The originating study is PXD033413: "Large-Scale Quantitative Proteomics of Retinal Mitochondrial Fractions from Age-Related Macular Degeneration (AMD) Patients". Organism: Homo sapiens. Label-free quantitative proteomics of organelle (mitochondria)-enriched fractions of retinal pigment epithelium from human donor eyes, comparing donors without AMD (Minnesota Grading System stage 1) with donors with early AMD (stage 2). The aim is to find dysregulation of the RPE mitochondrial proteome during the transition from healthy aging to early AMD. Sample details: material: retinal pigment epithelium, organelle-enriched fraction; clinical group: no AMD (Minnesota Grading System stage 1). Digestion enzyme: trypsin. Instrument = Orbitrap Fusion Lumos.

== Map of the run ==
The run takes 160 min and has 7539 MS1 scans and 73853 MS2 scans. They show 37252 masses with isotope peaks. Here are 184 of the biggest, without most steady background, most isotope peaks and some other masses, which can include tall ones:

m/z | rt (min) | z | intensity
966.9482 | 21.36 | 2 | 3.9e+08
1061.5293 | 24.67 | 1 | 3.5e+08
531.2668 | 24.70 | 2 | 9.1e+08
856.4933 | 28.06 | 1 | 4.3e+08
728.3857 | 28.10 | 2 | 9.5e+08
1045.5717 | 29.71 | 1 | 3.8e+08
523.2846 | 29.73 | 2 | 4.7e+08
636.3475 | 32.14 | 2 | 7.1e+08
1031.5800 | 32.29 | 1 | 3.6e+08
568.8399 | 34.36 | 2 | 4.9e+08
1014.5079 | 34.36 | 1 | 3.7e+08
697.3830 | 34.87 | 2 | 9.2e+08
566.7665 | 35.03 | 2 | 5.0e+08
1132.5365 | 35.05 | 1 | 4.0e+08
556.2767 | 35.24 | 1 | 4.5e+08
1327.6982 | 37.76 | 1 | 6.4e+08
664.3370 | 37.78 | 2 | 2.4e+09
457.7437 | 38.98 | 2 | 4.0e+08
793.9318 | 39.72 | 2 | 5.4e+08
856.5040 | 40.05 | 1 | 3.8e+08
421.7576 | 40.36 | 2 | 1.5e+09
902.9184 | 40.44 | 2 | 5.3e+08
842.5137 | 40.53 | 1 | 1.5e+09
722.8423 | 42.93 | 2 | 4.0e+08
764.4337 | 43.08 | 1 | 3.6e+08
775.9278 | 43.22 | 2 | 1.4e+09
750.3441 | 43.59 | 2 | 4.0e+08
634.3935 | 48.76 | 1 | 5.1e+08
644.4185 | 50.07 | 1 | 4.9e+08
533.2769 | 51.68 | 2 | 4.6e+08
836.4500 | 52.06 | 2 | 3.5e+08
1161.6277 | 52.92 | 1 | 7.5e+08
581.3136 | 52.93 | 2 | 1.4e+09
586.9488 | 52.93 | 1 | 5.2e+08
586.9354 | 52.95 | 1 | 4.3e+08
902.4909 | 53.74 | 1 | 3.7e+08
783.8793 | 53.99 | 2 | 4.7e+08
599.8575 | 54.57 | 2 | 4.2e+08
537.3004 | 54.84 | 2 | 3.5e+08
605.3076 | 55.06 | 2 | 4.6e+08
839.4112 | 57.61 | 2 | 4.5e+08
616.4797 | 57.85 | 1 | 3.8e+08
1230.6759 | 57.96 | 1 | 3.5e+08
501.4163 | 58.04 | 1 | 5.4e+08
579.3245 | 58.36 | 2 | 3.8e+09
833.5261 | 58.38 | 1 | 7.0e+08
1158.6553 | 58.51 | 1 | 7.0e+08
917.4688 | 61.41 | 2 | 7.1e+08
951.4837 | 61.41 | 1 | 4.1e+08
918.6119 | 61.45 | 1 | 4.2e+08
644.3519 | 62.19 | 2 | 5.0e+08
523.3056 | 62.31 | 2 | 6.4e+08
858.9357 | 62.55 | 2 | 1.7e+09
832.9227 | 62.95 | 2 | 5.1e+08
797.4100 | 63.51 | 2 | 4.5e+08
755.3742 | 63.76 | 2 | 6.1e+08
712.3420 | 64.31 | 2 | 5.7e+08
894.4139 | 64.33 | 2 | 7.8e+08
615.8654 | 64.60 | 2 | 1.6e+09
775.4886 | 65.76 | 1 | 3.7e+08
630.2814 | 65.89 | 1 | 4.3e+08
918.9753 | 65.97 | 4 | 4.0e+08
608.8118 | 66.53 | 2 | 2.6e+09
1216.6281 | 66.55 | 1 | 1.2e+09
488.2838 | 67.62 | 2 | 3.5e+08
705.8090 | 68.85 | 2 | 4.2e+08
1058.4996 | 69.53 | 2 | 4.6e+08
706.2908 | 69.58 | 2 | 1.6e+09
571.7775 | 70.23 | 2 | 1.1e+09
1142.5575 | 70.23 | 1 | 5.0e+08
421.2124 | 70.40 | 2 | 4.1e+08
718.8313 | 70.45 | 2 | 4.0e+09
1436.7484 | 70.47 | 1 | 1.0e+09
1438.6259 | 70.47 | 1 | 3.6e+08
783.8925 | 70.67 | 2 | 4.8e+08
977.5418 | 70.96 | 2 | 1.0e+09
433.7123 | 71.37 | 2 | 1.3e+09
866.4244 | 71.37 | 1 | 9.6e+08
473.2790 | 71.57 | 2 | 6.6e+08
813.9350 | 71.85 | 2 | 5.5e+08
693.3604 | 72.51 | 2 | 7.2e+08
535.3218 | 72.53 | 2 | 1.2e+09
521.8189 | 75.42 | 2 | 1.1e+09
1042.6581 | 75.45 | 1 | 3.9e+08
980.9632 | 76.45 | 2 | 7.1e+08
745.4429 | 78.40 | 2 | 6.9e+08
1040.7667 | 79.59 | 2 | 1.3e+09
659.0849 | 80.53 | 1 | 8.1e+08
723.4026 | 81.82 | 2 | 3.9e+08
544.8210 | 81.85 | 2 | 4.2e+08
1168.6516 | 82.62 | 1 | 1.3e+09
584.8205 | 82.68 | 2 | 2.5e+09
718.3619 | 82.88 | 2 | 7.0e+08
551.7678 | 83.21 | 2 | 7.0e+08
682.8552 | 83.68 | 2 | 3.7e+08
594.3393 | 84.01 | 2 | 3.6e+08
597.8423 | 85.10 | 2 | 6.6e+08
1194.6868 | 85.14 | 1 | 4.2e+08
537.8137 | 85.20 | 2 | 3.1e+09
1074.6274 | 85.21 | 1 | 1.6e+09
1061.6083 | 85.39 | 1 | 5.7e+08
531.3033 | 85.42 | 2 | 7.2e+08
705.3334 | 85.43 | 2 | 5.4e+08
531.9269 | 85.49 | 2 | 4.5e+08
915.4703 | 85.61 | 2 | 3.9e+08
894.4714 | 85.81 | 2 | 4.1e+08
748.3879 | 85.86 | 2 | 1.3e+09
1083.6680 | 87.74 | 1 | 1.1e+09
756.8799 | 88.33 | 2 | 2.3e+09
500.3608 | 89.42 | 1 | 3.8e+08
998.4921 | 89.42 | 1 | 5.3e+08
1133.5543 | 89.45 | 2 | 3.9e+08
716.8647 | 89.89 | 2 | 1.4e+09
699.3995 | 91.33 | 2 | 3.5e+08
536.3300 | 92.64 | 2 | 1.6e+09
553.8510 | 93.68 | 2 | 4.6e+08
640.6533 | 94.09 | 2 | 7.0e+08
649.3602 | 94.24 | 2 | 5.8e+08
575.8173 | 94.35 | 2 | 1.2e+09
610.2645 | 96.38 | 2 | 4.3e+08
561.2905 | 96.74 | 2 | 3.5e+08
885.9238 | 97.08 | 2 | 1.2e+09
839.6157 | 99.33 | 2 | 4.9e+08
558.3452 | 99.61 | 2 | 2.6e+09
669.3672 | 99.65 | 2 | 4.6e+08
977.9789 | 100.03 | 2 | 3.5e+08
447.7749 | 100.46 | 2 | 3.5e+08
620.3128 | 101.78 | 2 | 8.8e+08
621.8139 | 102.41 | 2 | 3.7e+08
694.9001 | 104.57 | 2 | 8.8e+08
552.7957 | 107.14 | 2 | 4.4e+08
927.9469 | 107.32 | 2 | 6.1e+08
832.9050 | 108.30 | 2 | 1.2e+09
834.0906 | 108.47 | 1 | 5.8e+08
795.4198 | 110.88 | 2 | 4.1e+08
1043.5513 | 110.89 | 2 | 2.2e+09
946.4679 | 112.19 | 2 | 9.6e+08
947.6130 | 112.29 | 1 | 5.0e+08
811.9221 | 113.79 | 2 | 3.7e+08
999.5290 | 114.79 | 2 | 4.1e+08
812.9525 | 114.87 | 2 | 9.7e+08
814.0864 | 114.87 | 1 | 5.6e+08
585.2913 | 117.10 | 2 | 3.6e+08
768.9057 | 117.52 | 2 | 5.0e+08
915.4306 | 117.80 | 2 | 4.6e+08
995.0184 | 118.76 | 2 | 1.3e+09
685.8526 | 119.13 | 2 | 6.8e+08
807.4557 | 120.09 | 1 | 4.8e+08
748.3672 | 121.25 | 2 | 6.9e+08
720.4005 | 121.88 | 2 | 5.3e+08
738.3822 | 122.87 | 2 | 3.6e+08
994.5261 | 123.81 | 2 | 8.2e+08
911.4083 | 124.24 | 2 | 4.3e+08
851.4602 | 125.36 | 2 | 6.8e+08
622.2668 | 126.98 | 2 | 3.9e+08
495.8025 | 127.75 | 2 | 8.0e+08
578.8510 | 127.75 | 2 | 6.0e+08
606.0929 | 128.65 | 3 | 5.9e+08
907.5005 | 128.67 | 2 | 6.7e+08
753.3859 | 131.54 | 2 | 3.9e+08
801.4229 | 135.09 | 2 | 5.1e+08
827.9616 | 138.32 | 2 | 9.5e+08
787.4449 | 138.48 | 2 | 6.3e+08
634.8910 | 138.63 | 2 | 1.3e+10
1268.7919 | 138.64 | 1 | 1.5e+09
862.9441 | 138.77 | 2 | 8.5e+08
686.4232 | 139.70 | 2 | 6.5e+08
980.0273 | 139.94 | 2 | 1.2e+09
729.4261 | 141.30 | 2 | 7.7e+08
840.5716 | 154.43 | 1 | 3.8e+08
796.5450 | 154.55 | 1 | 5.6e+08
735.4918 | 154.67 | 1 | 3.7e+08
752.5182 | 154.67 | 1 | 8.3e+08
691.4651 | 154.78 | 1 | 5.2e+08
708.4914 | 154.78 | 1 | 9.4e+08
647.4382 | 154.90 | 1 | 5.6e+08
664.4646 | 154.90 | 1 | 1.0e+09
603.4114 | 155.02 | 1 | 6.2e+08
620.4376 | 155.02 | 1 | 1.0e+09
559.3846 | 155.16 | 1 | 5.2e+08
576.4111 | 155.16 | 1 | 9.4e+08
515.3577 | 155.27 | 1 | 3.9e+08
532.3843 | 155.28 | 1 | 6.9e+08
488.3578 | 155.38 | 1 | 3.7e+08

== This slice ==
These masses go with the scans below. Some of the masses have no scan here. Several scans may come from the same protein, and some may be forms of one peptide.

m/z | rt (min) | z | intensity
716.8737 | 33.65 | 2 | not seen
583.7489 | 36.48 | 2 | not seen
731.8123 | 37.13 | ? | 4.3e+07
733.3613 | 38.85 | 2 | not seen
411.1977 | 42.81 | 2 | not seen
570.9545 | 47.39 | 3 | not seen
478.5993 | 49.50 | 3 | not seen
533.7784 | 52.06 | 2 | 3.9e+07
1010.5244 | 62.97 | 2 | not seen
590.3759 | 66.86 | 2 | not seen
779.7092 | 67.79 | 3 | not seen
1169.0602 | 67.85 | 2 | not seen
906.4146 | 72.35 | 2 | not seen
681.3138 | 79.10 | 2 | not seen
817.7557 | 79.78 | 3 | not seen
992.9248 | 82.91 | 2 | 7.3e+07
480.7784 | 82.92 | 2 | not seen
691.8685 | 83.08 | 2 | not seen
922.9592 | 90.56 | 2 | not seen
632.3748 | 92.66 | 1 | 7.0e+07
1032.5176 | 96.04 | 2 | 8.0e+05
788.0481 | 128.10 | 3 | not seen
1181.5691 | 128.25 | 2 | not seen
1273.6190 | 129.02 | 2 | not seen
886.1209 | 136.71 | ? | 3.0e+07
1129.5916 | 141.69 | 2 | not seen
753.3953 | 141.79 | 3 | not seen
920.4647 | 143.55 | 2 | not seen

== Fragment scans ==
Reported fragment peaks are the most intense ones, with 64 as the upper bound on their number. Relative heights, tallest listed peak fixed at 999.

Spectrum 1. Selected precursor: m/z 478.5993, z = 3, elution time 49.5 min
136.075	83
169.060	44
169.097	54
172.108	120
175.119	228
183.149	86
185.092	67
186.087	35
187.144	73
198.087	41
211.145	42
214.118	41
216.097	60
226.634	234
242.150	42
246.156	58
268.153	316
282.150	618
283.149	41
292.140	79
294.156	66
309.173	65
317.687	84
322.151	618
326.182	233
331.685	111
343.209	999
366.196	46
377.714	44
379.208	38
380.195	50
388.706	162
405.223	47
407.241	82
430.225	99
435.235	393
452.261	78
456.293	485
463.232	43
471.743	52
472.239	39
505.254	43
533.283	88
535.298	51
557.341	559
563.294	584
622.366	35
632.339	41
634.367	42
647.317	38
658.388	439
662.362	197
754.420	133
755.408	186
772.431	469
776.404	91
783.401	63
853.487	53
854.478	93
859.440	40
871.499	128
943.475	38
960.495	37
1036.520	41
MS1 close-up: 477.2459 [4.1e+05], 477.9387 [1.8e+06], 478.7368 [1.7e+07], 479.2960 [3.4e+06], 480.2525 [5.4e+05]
Hits: none found

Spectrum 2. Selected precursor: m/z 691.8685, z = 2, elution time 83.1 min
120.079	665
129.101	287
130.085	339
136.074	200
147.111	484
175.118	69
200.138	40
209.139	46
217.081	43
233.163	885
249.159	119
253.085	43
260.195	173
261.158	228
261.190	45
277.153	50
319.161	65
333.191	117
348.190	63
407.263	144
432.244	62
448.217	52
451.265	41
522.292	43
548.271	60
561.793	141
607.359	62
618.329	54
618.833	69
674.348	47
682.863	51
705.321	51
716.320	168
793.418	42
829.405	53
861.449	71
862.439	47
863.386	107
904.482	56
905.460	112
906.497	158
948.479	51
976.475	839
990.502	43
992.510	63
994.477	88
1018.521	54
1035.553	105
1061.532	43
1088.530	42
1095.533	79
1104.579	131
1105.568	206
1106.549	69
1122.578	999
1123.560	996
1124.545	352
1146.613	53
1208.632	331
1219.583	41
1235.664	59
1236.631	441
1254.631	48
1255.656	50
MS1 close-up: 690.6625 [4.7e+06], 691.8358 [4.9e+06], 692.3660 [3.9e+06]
Hits:
1. FISELRDDFLK - 0.99
From: Cytochrome P450 7B1 (CYP7B1, O75881)
Ions assigned:
* 120.08 = imm. F
* 129.10 = y1-H2O
* 130.09 = y1-NH3
* 147.11 = y1
* 217.08 = int(SE)
* 233.16 = a2
* 260.20 = y2
* 261.16 = b2
* 319.16 = y5^2
* 348.19 = b3
* 407.26 = y3
* 522.29 = y4
* 561.79 = y9^2
* 618.33 = y10^2
* 618.83 = y10^2 isotope
* 682.86 = p-H2O^2
* 793.42 = y6
* 861.45 = b7
* 906.50 = y7
* 948.48 = a8
* 976.48 = b8
* 1018.52 = y8-NH3
* 1035.55 = y8
* 1104.58 = y9-H2O
* 1105.57 = y9-NH3
* 1122.58 = y9
* 1123.56 = b9
* 1208.63 = a10
* 1219.58 = b10-NH3
* 1235.66 = y10
* 1236.63 = b10

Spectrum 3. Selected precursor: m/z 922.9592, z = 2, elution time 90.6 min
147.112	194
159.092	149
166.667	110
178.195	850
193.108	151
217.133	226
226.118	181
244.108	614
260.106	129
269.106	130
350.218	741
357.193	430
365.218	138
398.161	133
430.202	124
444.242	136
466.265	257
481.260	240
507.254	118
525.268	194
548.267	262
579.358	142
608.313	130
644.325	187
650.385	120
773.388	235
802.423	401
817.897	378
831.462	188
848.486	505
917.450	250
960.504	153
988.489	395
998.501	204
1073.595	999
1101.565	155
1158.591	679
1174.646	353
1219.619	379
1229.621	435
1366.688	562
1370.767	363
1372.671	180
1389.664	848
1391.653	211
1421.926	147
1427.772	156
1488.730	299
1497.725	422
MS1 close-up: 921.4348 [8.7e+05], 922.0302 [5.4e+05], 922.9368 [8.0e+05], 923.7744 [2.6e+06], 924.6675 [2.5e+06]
Hits:
1. WGLVC[Carbamidomethyl]AGLADMARPAEK - 0.99
From: Mitochondrial pyruvate carrier 2 (MPC2, O95563)
Ions assigned:
* 147.11 = y1
* 159.09 = imm. W
* 244.11 = b2
* 357.19 = b3
* 444.24 = y4
* 802.42 = y7
* 917.45 = y8
* 988.49 = y9
* 1101.57 = y10
* 1158.59 = y11
* 1229.62 = y12
* 1389.66 = y13
* 1488.73 = y14
Likely interfering peptide: FPSSGPVTPQPTALTFAK (2+), giving y3 365.22, y4 466.27, y6 650.39, b8 773.39, y8 848.49, y10 1073.60, y11 1174.65, y13 1370.77

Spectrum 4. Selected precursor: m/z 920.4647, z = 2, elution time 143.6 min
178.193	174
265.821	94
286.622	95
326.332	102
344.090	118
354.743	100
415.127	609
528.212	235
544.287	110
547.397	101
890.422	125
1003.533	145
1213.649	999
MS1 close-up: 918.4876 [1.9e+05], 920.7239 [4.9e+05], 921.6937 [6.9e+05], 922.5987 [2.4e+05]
Hits:
1. C[Pyro-carbamidomethyl]AEALVPLLSNVNVSDR - 0.40
From: Serine/threonine-protein phosphatase 6 regulatory ankyrin repeat subunit A (ANKRD28, O15084), if the peptide is right
Ions assigned:
* 344.09 = b3
* 415.13 = b4
* 528.21 = b5
* 890.42 = y8
* 1213.65 = y11

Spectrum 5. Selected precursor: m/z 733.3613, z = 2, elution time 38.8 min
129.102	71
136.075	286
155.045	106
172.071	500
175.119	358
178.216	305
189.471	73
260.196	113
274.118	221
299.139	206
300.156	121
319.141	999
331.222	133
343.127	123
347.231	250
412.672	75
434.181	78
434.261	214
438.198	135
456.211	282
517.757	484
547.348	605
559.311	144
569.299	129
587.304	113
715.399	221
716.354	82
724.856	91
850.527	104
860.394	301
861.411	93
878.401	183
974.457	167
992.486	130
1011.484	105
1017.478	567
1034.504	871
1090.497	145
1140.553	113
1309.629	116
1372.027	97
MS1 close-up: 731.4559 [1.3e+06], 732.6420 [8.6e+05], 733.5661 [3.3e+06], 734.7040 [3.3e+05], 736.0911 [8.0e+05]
Hits:
1. GNFIPYANEERR - 0.90
From: ATP-binding cassette sub-family A member 2 (ABCA2, Q9BZC7)
Ions assigned:
* 136.08 = imm. Y
* 155.05 = b2-NH3
* 172.07 = b2
* 175.12 = y1
* 319.14 = b3
* 331.22 = y2
* 517.76 = y8^2
* 724.86 = p-NH3^2
* 860.39 = b8-NH3
* 1017.48 = y8-NH3
* 1034.50 = y8

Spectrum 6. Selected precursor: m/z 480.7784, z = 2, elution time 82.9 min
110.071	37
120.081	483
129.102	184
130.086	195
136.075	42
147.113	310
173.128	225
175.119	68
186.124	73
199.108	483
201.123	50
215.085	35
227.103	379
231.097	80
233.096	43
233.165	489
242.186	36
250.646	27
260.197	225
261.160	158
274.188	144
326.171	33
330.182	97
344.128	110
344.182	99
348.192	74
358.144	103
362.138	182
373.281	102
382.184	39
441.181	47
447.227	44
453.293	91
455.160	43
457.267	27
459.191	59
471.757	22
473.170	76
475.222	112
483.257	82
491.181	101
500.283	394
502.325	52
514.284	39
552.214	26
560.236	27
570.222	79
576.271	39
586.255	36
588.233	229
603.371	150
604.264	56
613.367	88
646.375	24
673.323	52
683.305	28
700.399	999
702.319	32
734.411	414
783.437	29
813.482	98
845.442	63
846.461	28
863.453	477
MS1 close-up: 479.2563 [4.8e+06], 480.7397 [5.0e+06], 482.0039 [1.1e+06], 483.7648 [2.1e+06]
Hits:
1. FLSLPEVR - 0.99
From: Probable serine carboxypeptidase CPVL (CPVL, Q9H3G5)
Ions assigned:
* 120.08 = imm. F
* 175.12 = y1
* 233.17 = a2
* 250.65 = y4^2
* 261.16 = b2
* 274.19 = y2
* 326.17 = int(PEV)
* 330.18 = b3-H2O
* 348.19 = b3
* 483.26 = y4-NH3
* 500.28 = y4
* 613.37 = y5
* 700.40 = y6
* 813.48 = y7

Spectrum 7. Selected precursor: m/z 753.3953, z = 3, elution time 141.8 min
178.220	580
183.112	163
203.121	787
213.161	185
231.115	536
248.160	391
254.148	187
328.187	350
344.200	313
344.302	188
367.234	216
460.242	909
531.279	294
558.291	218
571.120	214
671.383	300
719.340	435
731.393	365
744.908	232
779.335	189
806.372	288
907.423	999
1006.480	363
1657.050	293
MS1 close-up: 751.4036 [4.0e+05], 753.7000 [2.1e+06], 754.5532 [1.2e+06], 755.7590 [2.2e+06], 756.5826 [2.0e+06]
Hits:
1. MVLVDLPGVINTVTSGMAPDTK - 0.99
From: Dynamin-like GTPase OPA1, mitochondrial (OPA1, O60313)
Ions assigned:
* 203.12 = a2
* 213.16 = int(VL)
* 231.12 = b2
* 248.16 = y2
* 254.15 = int(PGV)
* 328.19 = int(LVD)
* 344.20 = b3
* 367.23 = int(LPGV)
* 460.24 = y4
* 531.28 = y5
* 558.29 = b5
* 671.38 = b6
* 719.34 = y7
* 806.37 = y8
* 907.42 = y9
* 1006.48 = y10

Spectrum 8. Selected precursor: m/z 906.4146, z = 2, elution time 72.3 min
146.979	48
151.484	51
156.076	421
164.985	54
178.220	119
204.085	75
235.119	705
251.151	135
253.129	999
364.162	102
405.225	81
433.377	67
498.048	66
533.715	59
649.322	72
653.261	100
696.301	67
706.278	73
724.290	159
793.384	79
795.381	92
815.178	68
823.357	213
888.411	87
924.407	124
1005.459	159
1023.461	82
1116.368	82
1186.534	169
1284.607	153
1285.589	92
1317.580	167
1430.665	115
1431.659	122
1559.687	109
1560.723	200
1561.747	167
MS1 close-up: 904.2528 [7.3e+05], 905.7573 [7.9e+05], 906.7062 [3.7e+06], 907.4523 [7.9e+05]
Hits:
1. ESDSPHAVTVYMLEPH - 0.99
From: Endoplasmic reticulum lectin 1 (ERLEC1, Q96DZ1)
Ions assigned:
* 156.08 = y1
* 235.12 = y2-H2O
* 253.13 = y2
* 364.16 = y3-H2O
* 405.23 = int(PHAV)
* 653.26 = b6
* 706.28 = b7-H2O
* 724.29 = b7
* 823.36 = b8
* 888.41 = y7
* 924.41 = b9
* 1005.46 = b10-H2O
* 1023.46 = b10
* 1186.53 = b11
* 1317.58 = b12
* 1430.67 = b13
* 1431.66 = b13 isotope
* 1559.69 = b14

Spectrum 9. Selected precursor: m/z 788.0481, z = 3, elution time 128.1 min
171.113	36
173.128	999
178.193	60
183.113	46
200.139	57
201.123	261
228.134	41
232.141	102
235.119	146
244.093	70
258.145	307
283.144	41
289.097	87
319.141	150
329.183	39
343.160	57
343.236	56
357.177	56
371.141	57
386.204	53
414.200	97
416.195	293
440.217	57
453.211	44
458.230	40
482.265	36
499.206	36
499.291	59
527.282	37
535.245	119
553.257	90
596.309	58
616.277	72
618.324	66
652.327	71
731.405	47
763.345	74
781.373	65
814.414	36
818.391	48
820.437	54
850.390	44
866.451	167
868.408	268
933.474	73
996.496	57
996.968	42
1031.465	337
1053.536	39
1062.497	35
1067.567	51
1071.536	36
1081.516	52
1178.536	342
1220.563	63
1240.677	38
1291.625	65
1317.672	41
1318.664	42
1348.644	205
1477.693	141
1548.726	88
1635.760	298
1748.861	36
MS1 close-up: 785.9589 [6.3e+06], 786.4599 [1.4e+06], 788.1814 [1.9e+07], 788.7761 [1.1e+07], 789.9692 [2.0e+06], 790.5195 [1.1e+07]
Hits:
1. TVGLGDAISAEGLFYSEVHPHY - 0.99
From: ADP-dependent glucokinase (ADPGK, Q9BRR6)
Ions assigned:
* 171.11 = int(GL)
* 173.13 = a2
* 183.11 = b2-H2O
* 201.12 = b2
* 228.13 = int(GLG)
* 235.12 = int(HP)
* 244.09 = int(GDA)
* 258.15 = b3
* 319.14 = y2
* 357.18 = int(LGDA)
* 416.20 = y3
* 453.21 = int(SEVH)
* 535.25 = y4-H2O
* 553.26 = y4
* 596.31 = b7-H2O
* 652.33 = y5
* 763.35 = y6-H2O
* 781.37 = y6
* 818.39 = y14^2
* 850.39 = y7-H2O
* 868.41 = y7
* 996.50 = b11-H2O
* 1031.47 = y8
* 1053.54 = b12-H2O
* 1071.54 = b12
* 1081.52 = y20^2
* 1178.54 = y9
* 1291.63 = y10
* 1348.64 = y11
* 1477.69 = y12
* 1548.73 = y13
* 1635.76 = y14
* 1748.86 = y15

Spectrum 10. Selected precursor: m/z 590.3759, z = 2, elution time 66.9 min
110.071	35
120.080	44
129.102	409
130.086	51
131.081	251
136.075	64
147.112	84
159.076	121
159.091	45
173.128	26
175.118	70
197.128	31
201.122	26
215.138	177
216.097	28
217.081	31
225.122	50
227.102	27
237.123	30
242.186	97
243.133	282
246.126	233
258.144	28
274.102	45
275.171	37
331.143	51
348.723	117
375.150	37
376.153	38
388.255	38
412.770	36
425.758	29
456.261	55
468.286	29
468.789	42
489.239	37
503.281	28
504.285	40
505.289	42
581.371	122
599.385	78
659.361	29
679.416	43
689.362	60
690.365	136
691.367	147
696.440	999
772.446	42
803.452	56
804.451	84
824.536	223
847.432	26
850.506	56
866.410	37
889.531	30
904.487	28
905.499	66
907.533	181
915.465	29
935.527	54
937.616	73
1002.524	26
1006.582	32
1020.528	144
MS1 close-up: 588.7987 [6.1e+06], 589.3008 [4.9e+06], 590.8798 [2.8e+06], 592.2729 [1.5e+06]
Hits:
1. ELIKPPTILR - 0.99
From: AP-3 complex subunit mu-1 (AP3M1, Q9Y2T2) (or a close relative)
Ions assigned:
* 175.12 = y1
* 215.14 = a2
* 225.12 = b2-H2O
* 243.13 = b2
* 348.72 = y6^2
* 412.77 = y7^2
* 581.37 = b5
* 599.39 = y5
* 679.42 = y6-NH3
* 696.44 = y6
* 824.54 = y7
* 937.62 = y8
Likely interfering peptide: SADTLWDIQK (2+), giving y1 147.11, b2 159.08, b3 274.10, y2 275.17, b4 375.15, y3 388.26, y4 503.28, y5 689.36

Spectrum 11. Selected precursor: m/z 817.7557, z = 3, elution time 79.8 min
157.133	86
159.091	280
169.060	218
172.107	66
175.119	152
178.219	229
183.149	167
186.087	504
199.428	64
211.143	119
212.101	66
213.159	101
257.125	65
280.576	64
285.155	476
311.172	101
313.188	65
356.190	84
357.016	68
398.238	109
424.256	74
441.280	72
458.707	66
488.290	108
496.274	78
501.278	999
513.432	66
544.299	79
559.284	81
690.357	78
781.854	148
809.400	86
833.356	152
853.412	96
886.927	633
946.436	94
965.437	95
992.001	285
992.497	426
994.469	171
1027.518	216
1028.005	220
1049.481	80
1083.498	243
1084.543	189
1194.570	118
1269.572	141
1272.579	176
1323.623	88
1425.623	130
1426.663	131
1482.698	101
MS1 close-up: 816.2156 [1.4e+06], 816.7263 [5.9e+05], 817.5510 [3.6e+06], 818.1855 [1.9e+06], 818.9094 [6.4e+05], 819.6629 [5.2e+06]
Hits:
1. GQVLAPLPLHGVADHLGC[Carbamidomethyl]DPQTR - 0.99
From: E3 ubiquitin-protein ligase RNF130 (RNF130, Q86XS8)
Ions assigned:
* 169.06 = b2-NH3
* 175.12 = y1
* 183.15 = int(PL-CO)
* 186.09 = b2
* 211.14 = int(PL)
* 213.16 = int(VL)
* 285.16 = b3
* 398.24 = b4
* 501.28 = y4
* 781.85 = y14^2
* 833.36 = y7
* 886.93 = y16^2
* 946.44 = y8
* 992.00 = y18^2
* 992.50 = y18^2 isotope
* 1027.52 = y19^2
* 1083.50 = y9
* 1269.57 = y11

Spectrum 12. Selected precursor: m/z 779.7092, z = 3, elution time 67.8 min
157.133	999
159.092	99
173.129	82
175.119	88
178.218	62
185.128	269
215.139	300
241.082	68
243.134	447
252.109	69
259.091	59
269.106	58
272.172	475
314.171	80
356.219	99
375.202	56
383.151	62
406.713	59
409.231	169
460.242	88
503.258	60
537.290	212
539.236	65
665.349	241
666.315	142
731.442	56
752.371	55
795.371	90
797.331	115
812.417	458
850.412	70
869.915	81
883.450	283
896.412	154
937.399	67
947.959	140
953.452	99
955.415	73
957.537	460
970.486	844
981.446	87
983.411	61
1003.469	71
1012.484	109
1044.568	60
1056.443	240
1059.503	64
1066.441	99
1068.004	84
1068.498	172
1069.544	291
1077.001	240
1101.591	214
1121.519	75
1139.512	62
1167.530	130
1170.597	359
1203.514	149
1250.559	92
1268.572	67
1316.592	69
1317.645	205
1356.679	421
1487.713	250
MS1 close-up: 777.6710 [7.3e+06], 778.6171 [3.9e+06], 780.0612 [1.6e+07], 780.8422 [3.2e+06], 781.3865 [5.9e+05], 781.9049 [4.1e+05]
Hits:
1. AIEEGVNHMWTVSAFQQHPR - 0.99
From: Glucosamine-6-phosphate deaminase 1 (GNPDA1, P46926) (or a close relative)
Ions assigned:
* 157.13 = a2
* 159.09 = imm. W
* 175.12 = y1
* 185.13 = b2
* 215.14 = int(IE-CO)
* 241.08 = int(EE-H2O)
* 243.13 = int(IE)
* 252.11 = int(NH)
* 259.09 = int(EE)
* 269.11 = int(HM)
* 272.17 = y2
* 314.17 = b3
* 383.15 = int(NHM)
* 406.71 = y6^2
* 409.23 = y3
* 537.29 = y4
* 665.35 = y5
* 812.42 = y6
* 850.41 = b8
* 869.92 = y14^2
* 883.45 = y7
* 947.96 = y16^2
* 953.45 = y8-NH3
* 970.49 = y8
* 981.45 = b9
* 1003.47 = y17-H2O^2
* 1012.48 = y17^2
* 1068.00 = y18-H2O^2
* 1068.50 = y18-NH3^2
* 1069.54 = y9
* 1077.00 = y18^2
* 1167.53 = b10
* 1170.60 = y10
* 1250.56 = b11-H2O
* 1268.57 = b11
* 1356.68 = y11
* 1487.71 = y12

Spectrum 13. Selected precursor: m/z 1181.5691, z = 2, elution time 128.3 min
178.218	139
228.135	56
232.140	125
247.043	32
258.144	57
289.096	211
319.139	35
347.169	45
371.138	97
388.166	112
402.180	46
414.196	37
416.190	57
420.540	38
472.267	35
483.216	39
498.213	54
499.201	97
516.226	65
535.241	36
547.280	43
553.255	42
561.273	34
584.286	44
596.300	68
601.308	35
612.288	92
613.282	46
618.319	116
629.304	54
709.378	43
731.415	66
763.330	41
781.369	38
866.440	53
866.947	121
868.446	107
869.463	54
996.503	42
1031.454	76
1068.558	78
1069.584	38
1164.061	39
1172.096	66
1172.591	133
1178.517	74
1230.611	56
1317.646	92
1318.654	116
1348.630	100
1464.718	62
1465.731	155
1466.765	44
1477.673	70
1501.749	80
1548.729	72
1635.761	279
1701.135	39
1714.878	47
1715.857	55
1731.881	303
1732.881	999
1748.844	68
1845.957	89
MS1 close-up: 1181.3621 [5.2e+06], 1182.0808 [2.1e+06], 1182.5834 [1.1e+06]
The same neutral mass as scan 9, at another charge and at about the same time. The peaks in common include scan 9's y6, y8, y9, y11, y12, y13, y14 and y15.
Hits:
1. TVGLGDAISAEGLFYSEVHPHY - 0.99
From: ADP-dependent glucokinase (ADPGK, Q9BRR6)
Ions assigned:
* 258.14 = b3
* 319.14 = y2
* 416.19 = y3
* 535.24 = y4-H2O
* 553.26 = y4
* 596.30 = b7-H2O
* 709.38 = b8-H2O
* 781.37 = y6
* 996.50 = b11-H2O
* 1031.45 = y8
* 1178.52 = y9
* 1348.63 = y11
* 1477.67 = y12
* 1548.73 = y13
* 1635.76 = y14
* 1748.84 = y15
Likely interfering peptide: QVC[Carbamidomethyl]QLPGLFSYAQHIASIDGR (2+), giving b2 228.14, y2 232.14, y3 347.17, b3 388.17, b4 516.23, y5 547.28, y6 618.32, b5 629.30, y12 1317.65, y13 1464.72, y16 1731.88

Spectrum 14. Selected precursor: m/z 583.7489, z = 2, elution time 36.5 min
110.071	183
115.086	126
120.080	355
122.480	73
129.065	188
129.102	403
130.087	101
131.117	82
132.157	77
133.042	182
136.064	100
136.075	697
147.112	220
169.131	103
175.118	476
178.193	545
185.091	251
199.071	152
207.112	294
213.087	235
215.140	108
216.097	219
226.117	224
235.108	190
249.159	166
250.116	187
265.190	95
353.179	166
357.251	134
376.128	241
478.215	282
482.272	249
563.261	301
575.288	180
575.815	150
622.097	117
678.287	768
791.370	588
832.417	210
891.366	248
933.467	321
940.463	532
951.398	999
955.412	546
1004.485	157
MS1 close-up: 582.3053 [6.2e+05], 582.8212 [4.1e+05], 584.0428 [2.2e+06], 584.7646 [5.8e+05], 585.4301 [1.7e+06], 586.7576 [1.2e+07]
Hits:
1. TNC[Carbamidomethyl]LDC[Carbamidomethyl]LDR - 0.99
From: Synaptojanin-1 (SYNJ1, O43426)
Ions assigned:
* 133.04 = imm. C(cam)
* 175.12 = y1
* 199.07 = b2-NH3
* 216.10 = b2
* 376.13 = b3
* 563.26 = y4
* 678.29 = y5
* 791.37 = y6
* 951.40 = y7

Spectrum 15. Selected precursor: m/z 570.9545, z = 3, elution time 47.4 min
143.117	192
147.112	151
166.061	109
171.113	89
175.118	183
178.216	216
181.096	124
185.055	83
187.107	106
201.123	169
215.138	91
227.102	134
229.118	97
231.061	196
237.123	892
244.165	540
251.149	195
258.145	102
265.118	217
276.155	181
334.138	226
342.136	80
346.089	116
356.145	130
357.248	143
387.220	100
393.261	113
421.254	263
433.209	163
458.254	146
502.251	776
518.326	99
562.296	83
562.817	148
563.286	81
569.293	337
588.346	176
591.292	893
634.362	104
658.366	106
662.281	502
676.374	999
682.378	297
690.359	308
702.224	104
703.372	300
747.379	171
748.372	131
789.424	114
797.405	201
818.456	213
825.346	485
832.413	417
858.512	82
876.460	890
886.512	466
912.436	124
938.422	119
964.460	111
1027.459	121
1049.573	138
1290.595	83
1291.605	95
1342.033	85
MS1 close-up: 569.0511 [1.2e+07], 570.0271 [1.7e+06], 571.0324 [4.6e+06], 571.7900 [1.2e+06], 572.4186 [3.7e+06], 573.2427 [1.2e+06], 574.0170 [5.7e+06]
Hits:
1. AVLHPTGPLYC[Carbamidomethyl]PEEK - 0.99
From: Mitochondrial Rho GTPase 1 (RHOT1, Q8IXI2)
Ions assigned:
* 143.12 = a2
* 147.11 = y1
* 171.11 = b2
* 258.15 = y2-H2O
* 276.16 = y2
* 356.15 = int(PEE)
* 387.22 = b8^2
* 393.26 = a4
* 421.25 = b4
* 502.25 = y4
* 658.37 = b7-H2O
* 662.28 = y5
* 676.37 = b7
* 825.35 = y6
* 858.51 = a9
* 886.51 = b9
* 938.42 = y7
* 1049.57 = b10
* 1290.60 = y11
* 1291.61 = y11 isotope

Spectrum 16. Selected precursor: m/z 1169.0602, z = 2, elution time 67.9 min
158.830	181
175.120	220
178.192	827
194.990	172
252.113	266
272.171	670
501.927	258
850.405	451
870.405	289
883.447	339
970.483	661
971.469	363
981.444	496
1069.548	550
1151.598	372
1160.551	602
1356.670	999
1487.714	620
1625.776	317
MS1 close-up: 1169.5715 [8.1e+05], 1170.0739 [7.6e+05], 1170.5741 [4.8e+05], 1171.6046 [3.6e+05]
Same neutral mass as scan 12, at another charge and at about the same time. Shared peaks include scan 12's b9, y1, y2, y7, y8, y9, y11 and y12.
Hits:
1. AIEEGVNHMWTVSAFQQHPR - 0.90
From: Glucosamine-6-phosphate deaminase 1 (GNPDA1, P46926) (or a close relative)
Ions assigned:
* 175.12 = y1
* 272.17 = y2
* 850.41 = b8
* 883.45 = y7
* 970.48 = y8
* 981.44 = b9
* 1069.55 = y9
* 1160.55 = p-NH3^2
* 1356.67 = y11
* 1487.71 = y12

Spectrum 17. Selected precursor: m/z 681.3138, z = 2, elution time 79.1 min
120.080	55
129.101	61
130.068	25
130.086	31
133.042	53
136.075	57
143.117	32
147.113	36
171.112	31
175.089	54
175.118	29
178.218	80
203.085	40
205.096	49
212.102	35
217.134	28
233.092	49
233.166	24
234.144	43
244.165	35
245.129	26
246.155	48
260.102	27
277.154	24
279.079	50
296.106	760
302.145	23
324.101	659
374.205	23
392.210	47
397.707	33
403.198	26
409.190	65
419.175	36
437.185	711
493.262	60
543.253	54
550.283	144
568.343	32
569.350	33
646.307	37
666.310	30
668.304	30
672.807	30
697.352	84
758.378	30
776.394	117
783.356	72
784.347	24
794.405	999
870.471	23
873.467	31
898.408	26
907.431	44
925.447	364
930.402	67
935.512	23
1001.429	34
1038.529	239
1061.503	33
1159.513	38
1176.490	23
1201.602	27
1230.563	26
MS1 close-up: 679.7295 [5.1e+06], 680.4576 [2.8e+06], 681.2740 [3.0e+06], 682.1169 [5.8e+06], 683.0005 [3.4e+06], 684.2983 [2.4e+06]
Hits:
1. C[Carbamidomethyl]YLMPFGTGTSK - 0.99
From: Cytochrome P450 7B1 (CYP7B1, O75881)
Ions assigned:
* 120.08 = imm. F
* 129.10 = y1-H2O
* 130.09 = y1-NH3
* 133.04 = a1
* 136.08 = imm. Y
* 147.11 = y1
* 205.10 = int(FG)
* 217.13 = int(PF-CO)
* 234.14 = y2
* 245.13 = int(PF)
* 277.15 = int(YL)
* 296.11 = a2
* 324.10 = b2
* 374.21 = y4-H2O
* 392.21 = y4
* 397.71 = y8^2
* 403.20 = int(PFGT)
* 409.19 = a3
* 419.18 = b3-H2O
* 437.19 = b3
* 493.26 = y5
* 550.28 = y6
* 672.81 = p-NH3^2
* 697.35 = y7
* 776.39 = y8-H2O
* 794.41 = y8
* 907.43 = y9-H2O
* 925.45 = y9
* 1038.53 = y10
* 1201.60 = y11

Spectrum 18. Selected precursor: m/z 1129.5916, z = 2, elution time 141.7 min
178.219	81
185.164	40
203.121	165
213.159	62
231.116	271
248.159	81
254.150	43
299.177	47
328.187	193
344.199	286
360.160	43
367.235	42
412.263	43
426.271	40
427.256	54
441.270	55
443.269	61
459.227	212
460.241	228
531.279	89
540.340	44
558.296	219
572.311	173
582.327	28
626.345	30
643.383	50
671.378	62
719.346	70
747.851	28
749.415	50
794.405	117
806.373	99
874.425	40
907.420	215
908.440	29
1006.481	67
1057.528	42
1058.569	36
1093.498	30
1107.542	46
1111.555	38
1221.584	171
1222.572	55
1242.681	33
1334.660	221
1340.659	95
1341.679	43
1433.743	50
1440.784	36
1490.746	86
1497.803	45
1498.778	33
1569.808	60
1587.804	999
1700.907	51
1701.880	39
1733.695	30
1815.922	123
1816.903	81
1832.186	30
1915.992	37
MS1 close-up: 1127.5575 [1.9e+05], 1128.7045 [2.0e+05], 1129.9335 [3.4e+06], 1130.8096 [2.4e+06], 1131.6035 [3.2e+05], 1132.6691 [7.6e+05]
Same neutral mass as scan 7, in a different charge state and at about the same time. Recurring here: that scan's b6, y2, y4, y5, y7, y8, y9 and y10.
Hits:
1. MVLVDLPGVINTVTSGMAPDTK - 0.99
From: Dynamin-like GTPase OPA1, mitochondrial (OPA1, O60313)
Ions assigned:
* 185.16 = int(VL-CO)
* 203.12 = a2
* 213.16 = int(VL)
* 231.12 = b2
* 248.16 = y2
* 254.15 = int(PGV)
* 328.19 = int(LVD)
* 344.20 = b3
* 367.24 = int(LPGV)
* 427.26 = int(VLVD)
* 441.27 = int(LVDL)
* 443.27 = b4
* 460.24 = y4
* 531.28 = y5
* 558.30 = b5
* 582.33 = int(PGVINT)
* 643.38 = a6
* 671.38 = b6
* 719.35 = y7
* 794.41 = y16^2
* 806.37 = y8
* 907.42 = y9
* 1006.48 = y10
* 1107.54 = y11
* 1221.58 = y12
* 1334.66 = y13
* 1433.74 = y14
* 1490.75 = y15
* 1569.81 = y16-H2O
* 1587.80 = y16
* 1700.91 = y17
* 1815.92 = y18

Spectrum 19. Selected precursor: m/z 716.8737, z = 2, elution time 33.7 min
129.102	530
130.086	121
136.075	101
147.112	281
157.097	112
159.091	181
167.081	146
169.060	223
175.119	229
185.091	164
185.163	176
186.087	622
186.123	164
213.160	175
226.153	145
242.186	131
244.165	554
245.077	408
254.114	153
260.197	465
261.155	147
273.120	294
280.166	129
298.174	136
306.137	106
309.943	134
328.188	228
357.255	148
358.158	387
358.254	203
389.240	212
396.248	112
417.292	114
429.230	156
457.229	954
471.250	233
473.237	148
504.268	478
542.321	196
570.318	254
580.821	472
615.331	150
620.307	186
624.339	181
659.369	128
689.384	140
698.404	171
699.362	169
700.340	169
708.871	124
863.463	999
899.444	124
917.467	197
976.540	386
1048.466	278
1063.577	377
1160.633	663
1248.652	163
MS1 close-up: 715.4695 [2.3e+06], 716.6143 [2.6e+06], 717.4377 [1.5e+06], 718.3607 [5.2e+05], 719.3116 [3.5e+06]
Hits:
1. ANSPSLFGTEGKPK - 0.99
From: SH3 domain-containing kinase-binding protein 1 (SH3KBP1, Q96B97)
Ions assigned:
* 129.10 = y1-H2O
* 130.09 = y1-NH3
* 147.11 = y1
* 169.06 = b2-NH3
* 186.09 = b2
* 226.15 = y2-H2O
* 244.17 = y2
* 273.12 = b3
* 280.17 = int(PSL-H2O)
* 298.17 = int(PSL)
* 580.82 = y11^2
* 615.33 = y12-H2O^2
* 624.34 = y12^2
* 659.37 = y6
* 699.36 = y7-NH3
* 700.34 = b7-NH3
* 863.46 = y8
* 976.54 = y9
* 1063.58 = y10
* 1160.63 = y11

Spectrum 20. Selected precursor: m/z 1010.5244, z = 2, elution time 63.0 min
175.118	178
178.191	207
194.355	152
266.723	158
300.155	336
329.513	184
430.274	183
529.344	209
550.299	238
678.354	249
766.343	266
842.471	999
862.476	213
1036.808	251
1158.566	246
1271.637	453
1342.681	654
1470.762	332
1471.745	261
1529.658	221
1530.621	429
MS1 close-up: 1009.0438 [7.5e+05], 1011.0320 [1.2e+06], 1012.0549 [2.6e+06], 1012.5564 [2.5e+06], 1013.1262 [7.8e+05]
Hits:
1. VAEIHQALNSDPTDVAALR - 0.99
From: TBC1 domain family member 20 (TBC1D20, Q96BZ9)
Ions assigned:
* 175.12 = y1
* 300.16 = b3
* 430.27 = y4
* 529.34 = y5
* 550.30 = b5
* 678.35 = b6
* 842.47 = y8
* 862.48 = b8
* 1158.57 = y11
* 1271.64 = y12
* 1342.68 = y13
* 1470.76 = y14

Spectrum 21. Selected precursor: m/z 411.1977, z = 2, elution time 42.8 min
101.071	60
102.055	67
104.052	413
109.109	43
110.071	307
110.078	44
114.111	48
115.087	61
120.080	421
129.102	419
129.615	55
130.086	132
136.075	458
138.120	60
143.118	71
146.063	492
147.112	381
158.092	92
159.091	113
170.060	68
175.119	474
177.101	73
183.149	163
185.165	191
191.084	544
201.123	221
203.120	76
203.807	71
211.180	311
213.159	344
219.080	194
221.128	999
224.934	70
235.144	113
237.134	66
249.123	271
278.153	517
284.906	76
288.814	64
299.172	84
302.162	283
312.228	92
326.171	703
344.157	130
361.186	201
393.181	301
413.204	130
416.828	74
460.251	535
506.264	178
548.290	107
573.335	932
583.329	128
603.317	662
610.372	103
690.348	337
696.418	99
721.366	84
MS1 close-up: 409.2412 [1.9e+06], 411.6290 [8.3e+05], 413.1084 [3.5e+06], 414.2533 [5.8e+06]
Hits:
1. MSPLDMK - 0.99
From: Trafficking protein particle complex subunit 1 (TRAPPC1, Q9Y5R8)
Ions assigned:
* 104.05 = imm. M
* 129.10 = y1-H2O
* 130.09 = y1-NH3
* 147.11 = y1
* 191.08 = a2
* 219.08 = b2
* 278.15 = y2
* 302.16 = y5^2
* 326.17 = int(PLD)
* 393.18 = y3
* 413.20 = int(SPLD)
* 506.26 = y4
* 603.32 = y5
* 690.35 = y6

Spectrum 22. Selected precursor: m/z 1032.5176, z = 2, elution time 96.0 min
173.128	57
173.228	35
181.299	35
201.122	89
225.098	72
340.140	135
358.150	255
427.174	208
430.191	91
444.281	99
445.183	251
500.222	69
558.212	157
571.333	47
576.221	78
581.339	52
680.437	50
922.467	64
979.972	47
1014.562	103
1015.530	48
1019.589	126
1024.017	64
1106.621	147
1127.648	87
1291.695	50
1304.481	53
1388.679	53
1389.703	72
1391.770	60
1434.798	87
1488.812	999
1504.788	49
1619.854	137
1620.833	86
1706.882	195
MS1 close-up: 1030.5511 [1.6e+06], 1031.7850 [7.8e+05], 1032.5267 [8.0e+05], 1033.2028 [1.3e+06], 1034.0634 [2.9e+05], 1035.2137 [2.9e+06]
Hits:
1. GYHSMPTYLNSLNNAILR - 0.90
From: ATP-binding cassette sub-family A member 2 (ABCA2, Q9BZC7)
Ions assigned:
* 225.10 = int(HS)
* 340.14 = b3-H2O
* 358.15 = b3
* 427.17 = b4-H2O
* 445.18 = b4
* 558.21 = b5-H2O
* 576.22 = b5
* 922.47 = y16^2
* 1014.56 = y9
* 1127.65 = y10
* 1391.77 = y12
* 1488.81 = y13
* 1619.85 = y14
* 1706.88 = y15
Likely interfering peptide: TVNDLSSQLSPLDLHPSLK (2+), giving b2 201.12, b4 430.19, y4 444.28, y5 581.34, y9 1019.59, y10 1106.62, y13 1434.80

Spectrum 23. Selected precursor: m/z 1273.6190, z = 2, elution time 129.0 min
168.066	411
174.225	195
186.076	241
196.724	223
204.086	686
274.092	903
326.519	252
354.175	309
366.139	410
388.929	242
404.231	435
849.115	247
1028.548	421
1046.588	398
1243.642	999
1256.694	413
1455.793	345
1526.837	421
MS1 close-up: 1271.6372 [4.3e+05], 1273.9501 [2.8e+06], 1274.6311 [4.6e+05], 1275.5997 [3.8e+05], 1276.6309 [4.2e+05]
Hits:
1. EDC[Carbamidomethyl]PGLNYAALVSGAGPSQAALWAK - 0.60
From: Nicotinate-nucleotide pyrophosphorylase [carboxylating] (QPRT, Q15274), if the peptide is right
Ions assigned:
* 404.23 = y3
* 1028.55 = y10
* 1243.64 = y13
* 1455.79 = y15
* 1526.84 = y16

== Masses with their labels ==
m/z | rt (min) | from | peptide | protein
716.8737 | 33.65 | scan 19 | ANSPSLFGTEGKPK | SH3KBP1
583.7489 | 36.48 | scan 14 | TNC[Carbamidomethyl]LDC[Carbamidomethyl]LDR | SYNJ1
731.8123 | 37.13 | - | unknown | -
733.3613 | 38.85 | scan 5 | GNFIPYANEERR | ABCA2
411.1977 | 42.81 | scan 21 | MSPLDMK | TRAPPC1
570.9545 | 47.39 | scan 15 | AVLHPTGPLYC[Carbamidomethyl]PEEK | RHOT1
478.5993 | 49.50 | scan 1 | unknown | -
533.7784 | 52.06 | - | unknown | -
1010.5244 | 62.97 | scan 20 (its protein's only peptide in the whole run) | VAEIHQALNSDPTDVAALR | TBC1D20 (rests on one peptide)
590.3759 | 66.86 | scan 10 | ELIKPPTILR | AP3M1 (or a close relative)
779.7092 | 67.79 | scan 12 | AIEEGVNHMWTVSAFQQHPR | GNPDA1 (or a close relative)
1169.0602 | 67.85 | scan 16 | AIEEGVNHMWTVSAFQQHPR | GNPDA1 (or a close relative)
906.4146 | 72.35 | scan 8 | ESDSPHAVTVYMLEPH | ERLEC1
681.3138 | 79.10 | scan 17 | C[Carbamidomethyl]YLMPFGTGTSK | CYP7B1
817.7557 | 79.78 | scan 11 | GQVLAPLPLHGVADHLGC[Carbamidomethyl]DPQTR | RNF130
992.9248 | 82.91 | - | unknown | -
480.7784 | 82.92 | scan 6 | FLSLPEVR | CPVL
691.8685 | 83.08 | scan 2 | FISELRDDFLK | CYP7B1
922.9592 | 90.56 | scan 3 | WGLVC[Carbamidomethyl]AGLADMARPAEK | MPC2
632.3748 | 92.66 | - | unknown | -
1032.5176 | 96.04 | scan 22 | GYHSMPTYLNSLNNAILR | ABCA2
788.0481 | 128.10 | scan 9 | TVGLGDAISAEGLFYSEVHPHY | ADPGK
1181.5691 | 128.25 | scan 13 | TVGLGDAISAEGLFYSEVHPHY | ADPGK
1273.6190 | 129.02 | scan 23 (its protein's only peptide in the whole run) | EDC[Carbamidomethyl]PGLNYAALVSGAGPSQAALWAK (uncertain) | QPRT, if the peptide is right (rests on one peptide)
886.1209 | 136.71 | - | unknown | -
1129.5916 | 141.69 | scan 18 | MVLVDLPGVINTVTSGMAPDTK | OPA1
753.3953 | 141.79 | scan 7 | MVLVDLPGVINTVTSGMAPDTK | OPA1
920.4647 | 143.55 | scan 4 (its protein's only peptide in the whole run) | C[Pyro-carbamidomethyl]AEALVPLLSNVNVSDR (only a guess) | ANKRD28, if the peptide is right (rests on one peptide)

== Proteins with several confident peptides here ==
- Scans 2 and 17: 2 peptides of Cytochrome P450 7B1 (CYP7B1, O75881). These scans cover residues 208-218 and 437-448 of its 506 residues.
- Scans 5 and 22: 2 peptides of ATP-binding cassette sub-family A member 2 (ABCA2, Q9BZC7). These scans cover residues 1502-1513 and 1735-1752 of its 2435 residues.